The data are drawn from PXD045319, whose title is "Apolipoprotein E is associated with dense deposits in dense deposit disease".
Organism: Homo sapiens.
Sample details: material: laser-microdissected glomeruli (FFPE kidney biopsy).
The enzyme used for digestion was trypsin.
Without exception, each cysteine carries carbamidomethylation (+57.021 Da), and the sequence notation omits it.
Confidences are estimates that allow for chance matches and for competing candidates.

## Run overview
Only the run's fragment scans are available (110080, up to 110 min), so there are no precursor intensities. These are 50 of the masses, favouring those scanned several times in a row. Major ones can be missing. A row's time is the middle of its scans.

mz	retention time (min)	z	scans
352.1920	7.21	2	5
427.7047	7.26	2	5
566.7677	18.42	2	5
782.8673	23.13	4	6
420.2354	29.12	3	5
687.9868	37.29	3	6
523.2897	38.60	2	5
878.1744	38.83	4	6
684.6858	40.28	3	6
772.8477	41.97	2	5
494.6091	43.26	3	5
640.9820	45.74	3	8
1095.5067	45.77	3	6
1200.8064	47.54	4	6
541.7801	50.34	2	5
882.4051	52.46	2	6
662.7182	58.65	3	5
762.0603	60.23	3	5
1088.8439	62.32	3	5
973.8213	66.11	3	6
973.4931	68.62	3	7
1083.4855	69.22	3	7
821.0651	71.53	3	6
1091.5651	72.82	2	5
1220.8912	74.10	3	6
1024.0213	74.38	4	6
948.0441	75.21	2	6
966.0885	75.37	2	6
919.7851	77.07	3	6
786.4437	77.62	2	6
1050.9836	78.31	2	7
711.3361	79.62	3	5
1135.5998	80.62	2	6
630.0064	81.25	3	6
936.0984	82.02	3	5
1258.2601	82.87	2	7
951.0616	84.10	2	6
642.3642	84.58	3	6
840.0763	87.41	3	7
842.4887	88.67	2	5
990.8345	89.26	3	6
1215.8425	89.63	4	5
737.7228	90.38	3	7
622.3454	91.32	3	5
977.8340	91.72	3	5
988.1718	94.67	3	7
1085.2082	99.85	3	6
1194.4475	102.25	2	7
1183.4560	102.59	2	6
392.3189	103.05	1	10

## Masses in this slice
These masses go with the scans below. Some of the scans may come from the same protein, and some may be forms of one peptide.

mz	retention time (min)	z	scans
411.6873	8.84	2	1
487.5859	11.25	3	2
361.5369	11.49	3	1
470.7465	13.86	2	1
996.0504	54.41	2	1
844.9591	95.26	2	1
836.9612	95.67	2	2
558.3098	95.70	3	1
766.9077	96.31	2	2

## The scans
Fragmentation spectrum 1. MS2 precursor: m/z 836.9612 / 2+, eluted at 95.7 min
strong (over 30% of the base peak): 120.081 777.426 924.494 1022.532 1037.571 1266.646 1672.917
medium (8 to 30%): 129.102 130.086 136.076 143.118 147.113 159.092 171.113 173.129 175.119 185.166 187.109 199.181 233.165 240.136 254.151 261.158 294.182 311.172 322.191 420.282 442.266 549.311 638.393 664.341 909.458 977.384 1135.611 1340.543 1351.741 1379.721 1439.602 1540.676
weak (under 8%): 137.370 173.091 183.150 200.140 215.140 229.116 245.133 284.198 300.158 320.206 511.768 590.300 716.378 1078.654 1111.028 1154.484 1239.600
Interpreted peaks: 1672.917 -> precursor; 120.081 -> imm. F; 1266.646 -> b10; 1022.532 -> b8; 129.102 -> y1-H2O; 147.113 -> y1; 294.182 -> y2; 1135.611 -> b9; 909.458 -> b7; 1379.721 -> b11; 1351.741 -> a11; 130.086 -> y1-NH3; 511.768 -> b8²⁺
Leading candidate: RLDFTEFLLMIFK
Match confidence: confident
Competing matches: nothing close
From: Filaggrin-2 (FLG2, Q5D862), a common contaminant

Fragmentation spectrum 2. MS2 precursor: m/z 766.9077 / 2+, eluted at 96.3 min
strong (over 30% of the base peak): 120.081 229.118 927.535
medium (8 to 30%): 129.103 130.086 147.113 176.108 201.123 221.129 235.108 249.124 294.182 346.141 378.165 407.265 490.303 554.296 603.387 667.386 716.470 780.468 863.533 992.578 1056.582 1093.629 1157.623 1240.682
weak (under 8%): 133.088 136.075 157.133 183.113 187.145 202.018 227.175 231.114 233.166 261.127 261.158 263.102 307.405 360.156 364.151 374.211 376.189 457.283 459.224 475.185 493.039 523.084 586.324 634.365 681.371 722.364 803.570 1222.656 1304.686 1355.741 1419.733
Interpreted peaks: 120.081 -> imm. F; 229.118 -> b2; 927.535 -> y7; 1056.582 -> y8; 1093.629 -> y9-CH4SO; 554.296 -> y4; 992.578 -> y8-CH4SO; 294.182 -> y2; 667.386 -> y5; 201.123 -> a2; 780.468 -> y6; 147.113 -> y1; 603.387 -> y5-CH4SO; 1157.623 -> y9; 221.129 -> internal-FT-CO; 249.124 -> internal-FT; 378.165 -> internal-FTE; 235.108 -> internal-DF-CO; 129.103 -> y1-H2O; 346.141 -> internal-DFT-H2O; 130.086 -> y1-NH3; 716.470 -> y6-CH4SO; 490.303 -> y4-CH4SO; 407.265 -> y3; 261.127 -> internal-LM(+15.99); 360.156 -> internal-FTE-H2O; 376.189 -> b3; 459.224 -> b4-H2O; 231.114 -> internal-FT-H2O; 374.211 -> internal-LLM(+15.99); 263.102 -> internal-DF; 1304.686 -> y10; 364.151 -> internal-DFT; 233.166 -> internal-FL-CO; 1419.733 -> y11; 261.158 -> internal-FL; 227.175 -> internal-LL
Leading candidate: LDFTEFLLM(+15.99)IFK
Match confidence: confident
Competing matches: nothing close
From: Filaggrin-2 (FLG2, Q5D862), a common contaminant

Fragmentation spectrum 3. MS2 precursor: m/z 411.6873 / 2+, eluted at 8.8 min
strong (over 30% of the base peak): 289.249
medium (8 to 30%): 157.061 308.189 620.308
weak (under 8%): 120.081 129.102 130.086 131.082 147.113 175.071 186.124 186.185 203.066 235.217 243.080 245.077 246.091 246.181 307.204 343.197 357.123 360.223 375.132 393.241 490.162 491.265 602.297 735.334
Interpreted peaks: 620.308 -> y5; 491.265 -> y4; 175.071 -> a2; 203.066 -> b2; 735.334 -> y6; 147.113 -> y1; 360.223 -> y3; 357.123 -> internal-EMN-H2O; 602.297 -> y5-H2O; 375.132 -> internal-EMN; 246.181 -> y2; 129.102 -> y1-H2O; 130.086 -> y1-NH3; 343.197 -> y3-NH3; 490.162 -> internal-DEMN
Leading candidate: SDEMNVK
Match confidence: confident
Competing matches: nothing close
From: Myosin light polypeptide 6 (MYL6, P60660)

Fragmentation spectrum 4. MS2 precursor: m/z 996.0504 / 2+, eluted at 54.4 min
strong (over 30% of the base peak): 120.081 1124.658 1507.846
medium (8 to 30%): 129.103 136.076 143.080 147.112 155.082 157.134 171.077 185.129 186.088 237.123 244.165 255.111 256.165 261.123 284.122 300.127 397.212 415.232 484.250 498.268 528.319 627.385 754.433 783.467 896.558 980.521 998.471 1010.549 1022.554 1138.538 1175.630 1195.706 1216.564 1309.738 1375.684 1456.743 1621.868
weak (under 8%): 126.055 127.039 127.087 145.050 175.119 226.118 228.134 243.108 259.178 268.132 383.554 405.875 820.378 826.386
Interpreted peaks: 1507.846 -> y14; 1124.658 -> y10; 1195.706 -> y11; 528.319 -> y5; 484.250 -> b5; 244.165 -> y2; 186.088 -> internal-GQ; 783.467 -> y7; 415.232 -> y4; 1309.738 -> y12; 185.129 -> b2; 627.385 -> y6; 129.103 -> y1-H2O; 256.165 -> internal-K(+27.99)V; 1621.868 -> y15; 157.134 -> a2; 147.112 -> y1; 896.558 -> y8; 300.127 -> internal-GQN; 754.433 -> y14²⁺; 243.108 -> internal-QN
Leading candidate: ALGQNPTNAEVLK(+27.99)VLGNPK
Match confidence: fairly confident
Competing matches: nothing close
From: Myosin light polypeptide 6 (MYL6, P60660) (or a close relative)

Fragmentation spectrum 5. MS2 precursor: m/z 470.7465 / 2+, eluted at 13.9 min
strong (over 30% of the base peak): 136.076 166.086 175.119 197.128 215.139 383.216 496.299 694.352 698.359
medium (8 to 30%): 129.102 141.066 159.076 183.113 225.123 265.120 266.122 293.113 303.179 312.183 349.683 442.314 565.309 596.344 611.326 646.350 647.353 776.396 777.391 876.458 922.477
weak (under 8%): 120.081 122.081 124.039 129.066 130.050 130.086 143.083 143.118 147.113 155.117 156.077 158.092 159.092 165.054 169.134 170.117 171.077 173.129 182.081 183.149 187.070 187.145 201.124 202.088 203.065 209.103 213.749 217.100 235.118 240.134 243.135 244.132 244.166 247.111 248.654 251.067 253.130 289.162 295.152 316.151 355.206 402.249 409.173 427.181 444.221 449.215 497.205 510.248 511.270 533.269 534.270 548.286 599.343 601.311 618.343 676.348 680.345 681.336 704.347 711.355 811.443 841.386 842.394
Interpreted peaks: 698.359 -> y6; 215.139 -> a2; 383.216 -> y3; 175.119 -> y1; 496.299 -> y4; 611.326 -> y5; 225.123 -> b2-H2O; 349.683 -> y6²⁺; 183.113 -> internal-LS-H2O; 243.135 -> b2; 248.654 -> y4²⁺; 811.443 -> y7; 427.181 -> b4-H2O; 680.345 -> y6-H2O; 201.124 -> internal-LS; 209.103 -> internal-AH; 173.129 -> internal-LS-CO; 295.152 -> y2-NH3; 158.092 -> y1-NH3; 681.336 -> y6-NH3; 203.065 -> internal-SD; 316.151 -> internal-LSD
Leading candidate: ELSDIAHR
Match confidence: confident
Competing matches: nothing close
From: Fructose-bisphosphate aldolase A (ALDOA, P04075)

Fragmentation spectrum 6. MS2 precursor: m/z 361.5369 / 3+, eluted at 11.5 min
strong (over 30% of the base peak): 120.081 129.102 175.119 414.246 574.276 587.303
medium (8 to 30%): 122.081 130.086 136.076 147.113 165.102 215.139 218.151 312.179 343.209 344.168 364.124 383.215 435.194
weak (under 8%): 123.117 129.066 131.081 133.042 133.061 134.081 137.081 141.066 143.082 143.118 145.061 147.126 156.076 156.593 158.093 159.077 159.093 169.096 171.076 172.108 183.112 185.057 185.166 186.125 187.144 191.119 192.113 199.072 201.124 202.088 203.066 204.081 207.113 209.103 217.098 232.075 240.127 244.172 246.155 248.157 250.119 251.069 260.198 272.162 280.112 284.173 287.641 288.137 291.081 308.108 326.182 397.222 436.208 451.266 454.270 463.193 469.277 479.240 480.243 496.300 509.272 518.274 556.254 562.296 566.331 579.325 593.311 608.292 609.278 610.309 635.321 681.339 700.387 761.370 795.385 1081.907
Against scan 5, this peptide measures about 142.11 Da heavier. The peaks in common include that scan's y1, y3 and y4.
Interpreted peaks: 175.119 -> y1; 587.303 -> b5; 383.215 -> y3; 312.179 -> y2; 158.093 -> y1-NH3; 156.593 -> y2²⁺; 496.300 -> y4; 681.339 -> y6-NH3; 272.162 -> b2; 700.387 -> b6; 397.222 -> y7-H2O²⁺; 454.270 -> b4-H2O; 192.113 -> y3²⁺; 593.311 -> y5-H2O
Leading candidate: KE(+14.02)LSDIAHR
Match confidence: leaning
Competing matches: K(+14.02)ELSDIAHR, doubtful
From: Fructose-bisphosphate aldolase A (ALDOA, P04075)

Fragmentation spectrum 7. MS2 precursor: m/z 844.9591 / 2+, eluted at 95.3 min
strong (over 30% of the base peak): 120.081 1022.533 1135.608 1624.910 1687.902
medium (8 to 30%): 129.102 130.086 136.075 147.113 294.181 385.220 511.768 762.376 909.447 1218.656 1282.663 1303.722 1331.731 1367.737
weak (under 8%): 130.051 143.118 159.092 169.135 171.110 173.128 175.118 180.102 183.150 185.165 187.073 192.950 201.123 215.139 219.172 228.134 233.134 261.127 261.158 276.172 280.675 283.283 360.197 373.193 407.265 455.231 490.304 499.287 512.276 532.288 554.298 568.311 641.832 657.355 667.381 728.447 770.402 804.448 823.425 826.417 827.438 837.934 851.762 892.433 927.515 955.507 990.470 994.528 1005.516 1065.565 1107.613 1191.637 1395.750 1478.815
Compared with scan 1, this peptide measures about 16.00 Da heavier. Shared peaks include scan 1's b7, b8, b8²⁺, b9, y1 and y2. Moved by the same mass: scan 1's b10 to 1282.663.
Interpreted peaks: 120.081 -> imm. F; 1022.533 -> b8; 1135.608 -> b9; 1218.656 -> b10-CH4SO; 294.181 -> y2; 909.447 -> b7; 1282.663 -> b10; 129.102 -> y1-H2O; 147.113 -> y1; 762.376 -> b6; 1367.737 -> a11; 385.220 -> b3; 511.768 -> b8²⁺; 1331.731 -> b11-CH4SO; 130.086 -> y1-NH3; 568.311 -> b9²⁺; 1395.750 -> b11; 407.265 -> y3; 490.304 -> y4-CH4SO; 455.231 -> b7²⁺; 1107.613 -> a9; 276.172 -> y2-H2O; 1005.516 -> b8-NH3; 554.298 -> y4; 667.381 -> y5; 261.127 -> internal-LM(+15.99); 261.158 -> internal-FL; 532.288 -> b4; 892.433 -> b7-NH3; 641.832 -> b10²⁺; 233.134 -> internal-LM(+15.99)-CO
Leading candidate: RLDFTEFLLM(+15.99)IFK
Match confidence: confident
Competing matches: nothing close
From: Filaggrin-2 (FLG2, Q5D862), a common contaminant

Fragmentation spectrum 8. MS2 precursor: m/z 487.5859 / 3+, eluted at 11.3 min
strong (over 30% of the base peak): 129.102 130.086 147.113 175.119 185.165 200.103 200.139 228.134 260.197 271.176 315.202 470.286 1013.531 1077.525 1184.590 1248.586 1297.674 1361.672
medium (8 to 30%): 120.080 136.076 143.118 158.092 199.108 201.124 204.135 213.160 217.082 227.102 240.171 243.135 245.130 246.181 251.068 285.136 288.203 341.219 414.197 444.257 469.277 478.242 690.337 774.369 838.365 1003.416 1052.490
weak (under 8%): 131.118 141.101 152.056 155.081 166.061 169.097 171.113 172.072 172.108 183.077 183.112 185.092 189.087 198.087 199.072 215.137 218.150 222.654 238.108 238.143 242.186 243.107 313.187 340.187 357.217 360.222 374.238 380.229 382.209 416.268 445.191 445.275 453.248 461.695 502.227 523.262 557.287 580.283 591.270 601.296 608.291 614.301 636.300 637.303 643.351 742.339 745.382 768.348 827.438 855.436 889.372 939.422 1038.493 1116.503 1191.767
Compared with scan 3, this peptide measures about 638.38 Da heavier. The peaks in common include that scan's y1, y2 and y3.
Interpreted peaks: 1248.586 -> y11; 1184.590 -> y11-CH4SO; 1361.672 -> y12; 1297.674 -> y12-CH4SO; 147.113 -> y1; 129.102 -> y1-H2O; 185.165 -> a2; 1077.525 -> y9; 1013.531 -> y9-CH4SO; 130.086 -> y1-NH3; 246.181 -> y2; 213.160 -> b2; 838.365 -> y7; 636.300 -> y5; 382.209 -> internal-LGNP; 242.186 -> a3; 608.291 -> b11²⁺; 360.222 -> y3
Leading candidate: VLGNPK(+14.02)SDEM(+15.99)NVK
Match confidence: fairly confident
Competing matches: nothing close
From: Myosin light polypeptide 6 (MYL6, P60660)

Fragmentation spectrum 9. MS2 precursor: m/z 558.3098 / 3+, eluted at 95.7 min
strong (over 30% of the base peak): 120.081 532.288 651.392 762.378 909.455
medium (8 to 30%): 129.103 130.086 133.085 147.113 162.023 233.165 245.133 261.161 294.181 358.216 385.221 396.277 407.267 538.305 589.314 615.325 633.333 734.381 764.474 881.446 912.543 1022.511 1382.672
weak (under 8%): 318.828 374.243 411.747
Same neutral mass as scan 1, in a different charge state and at about the same time. Recurring here: scan 1's b7, y1 and y2.
Interpreted peaks: 120.081 -> imm. F; 762.378 -> b6; 909.455 -> b7; 651.392 -> y5; 532.288 -> b4; 294.181 -> y2; 538.305 -> y4; 385.221 -> b3; 764.474 -> y6; 615.325 -> b5-H2O; 245.133 -> internal-LM; 233.165 -> internal-FL-CO; 881.446 -> a7; 633.333 -> b5; 407.267 -> y3; 358.216 -> internal-LLM; 130.086 -> y1-NH3; 261.161 -> internal-FL; 734.381 -> a6; 147.113 -> y1; 129.103 -> y1-H2O; 374.243 -> internal-FLL
Leading candidate: RLDFTEFLLMIFK
Match confidence: confident
Competing matches: nothing close
From: Filaggrin-2 (FLG2, Q5D862), a common contaminant

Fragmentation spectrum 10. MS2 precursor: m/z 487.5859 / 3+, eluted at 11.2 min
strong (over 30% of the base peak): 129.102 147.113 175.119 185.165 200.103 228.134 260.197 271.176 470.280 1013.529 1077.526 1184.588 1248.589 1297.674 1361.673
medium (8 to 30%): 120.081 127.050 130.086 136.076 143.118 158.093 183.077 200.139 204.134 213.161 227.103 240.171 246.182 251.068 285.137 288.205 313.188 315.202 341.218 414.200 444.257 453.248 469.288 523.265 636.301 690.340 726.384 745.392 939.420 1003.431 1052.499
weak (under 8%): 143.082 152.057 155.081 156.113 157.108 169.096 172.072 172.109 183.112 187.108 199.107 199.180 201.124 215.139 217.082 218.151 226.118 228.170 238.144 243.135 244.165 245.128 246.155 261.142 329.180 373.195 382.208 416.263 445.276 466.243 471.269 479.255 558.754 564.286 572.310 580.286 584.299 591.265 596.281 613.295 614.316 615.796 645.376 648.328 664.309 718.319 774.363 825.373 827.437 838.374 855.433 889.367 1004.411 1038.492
Same precursor as scan 8 and at about the same time. Shared peaks include scan 8's b2, y1, y2, y5, y7, y9, y11 and y12.
Interpreted peaks: 1248.589 -> y11; 1184.588 -> y11-CH4SO; 1361.673 -> y12; 185.165 -> a2; 1297.674 -> y12-CH4SO; 147.113 -> y1; 129.102 -> y1-H2O; 1013.529 -> y9-CH4SO; 1077.526 -> y9; 130.086 -> y1-NH3; 246.182 -> y2; 213.161 -> b2; 636.301 -> y5; 564.286 -> y10-CH4SO²⁺; 838.374 -> y7; 228.170 -> y2-H2O; 774.363 -> y7-CH4SO; 382.208 -> internal-LGNP; 596.281 -> y10²⁺; 615.796 -> y11-H2O²⁺
Leading candidate: VLGNPK(+14.02)SDEM(+15.99)NVK
Match confidence: fairly confident
Competing matches: nothing close
From: Myosin light polypeptide 6 (MYL6, P60660)

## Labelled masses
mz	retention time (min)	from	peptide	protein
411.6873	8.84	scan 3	SDEMNVK	MYL6
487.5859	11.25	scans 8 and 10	VLGNPK(+14.02)SDEM(+15.99)NVK	MYL6
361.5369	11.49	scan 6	KE(+14.02)LSDIAHR (site uncertain)	ALDOA
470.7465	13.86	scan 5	ELSDIAHR	ALDOA
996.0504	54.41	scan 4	ALGQNPTNAEVLK(+27.99)VLGNPK	MYL6 (or a close relative)
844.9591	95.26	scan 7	RLDFTEFLLM(+15.99)IFK	FLG2, a contaminant
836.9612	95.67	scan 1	RLDFTEFLLMIFK	FLG2, a contaminant
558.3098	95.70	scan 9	RLDFTEFLLMIFK	FLG2, a contaminant
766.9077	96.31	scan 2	LDFTEFLLM(+15.99)IFK	FLG2, a contaminant

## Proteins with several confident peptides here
- Scans 1, 2, 7 and 9: 2 peptides of Filaggrin-2 (FLG2, Q5D862), a common contaminant. These scans cover residues 68-80 of its 2391 residues.
- Scans 3, 4, 8 and 10: 3 peptides of Myosin light polypeptide 6 (MYL6, P60660). These scans cover residues 38-63 of its 151 residues. 1 of the peptides could also come from a close relative.
- Scans 5 and 6: 2 peptides of Fructose-bisphosphate aldolase A (ALDOA, P04075). These scans cover residues 14-22 of its 364 residues.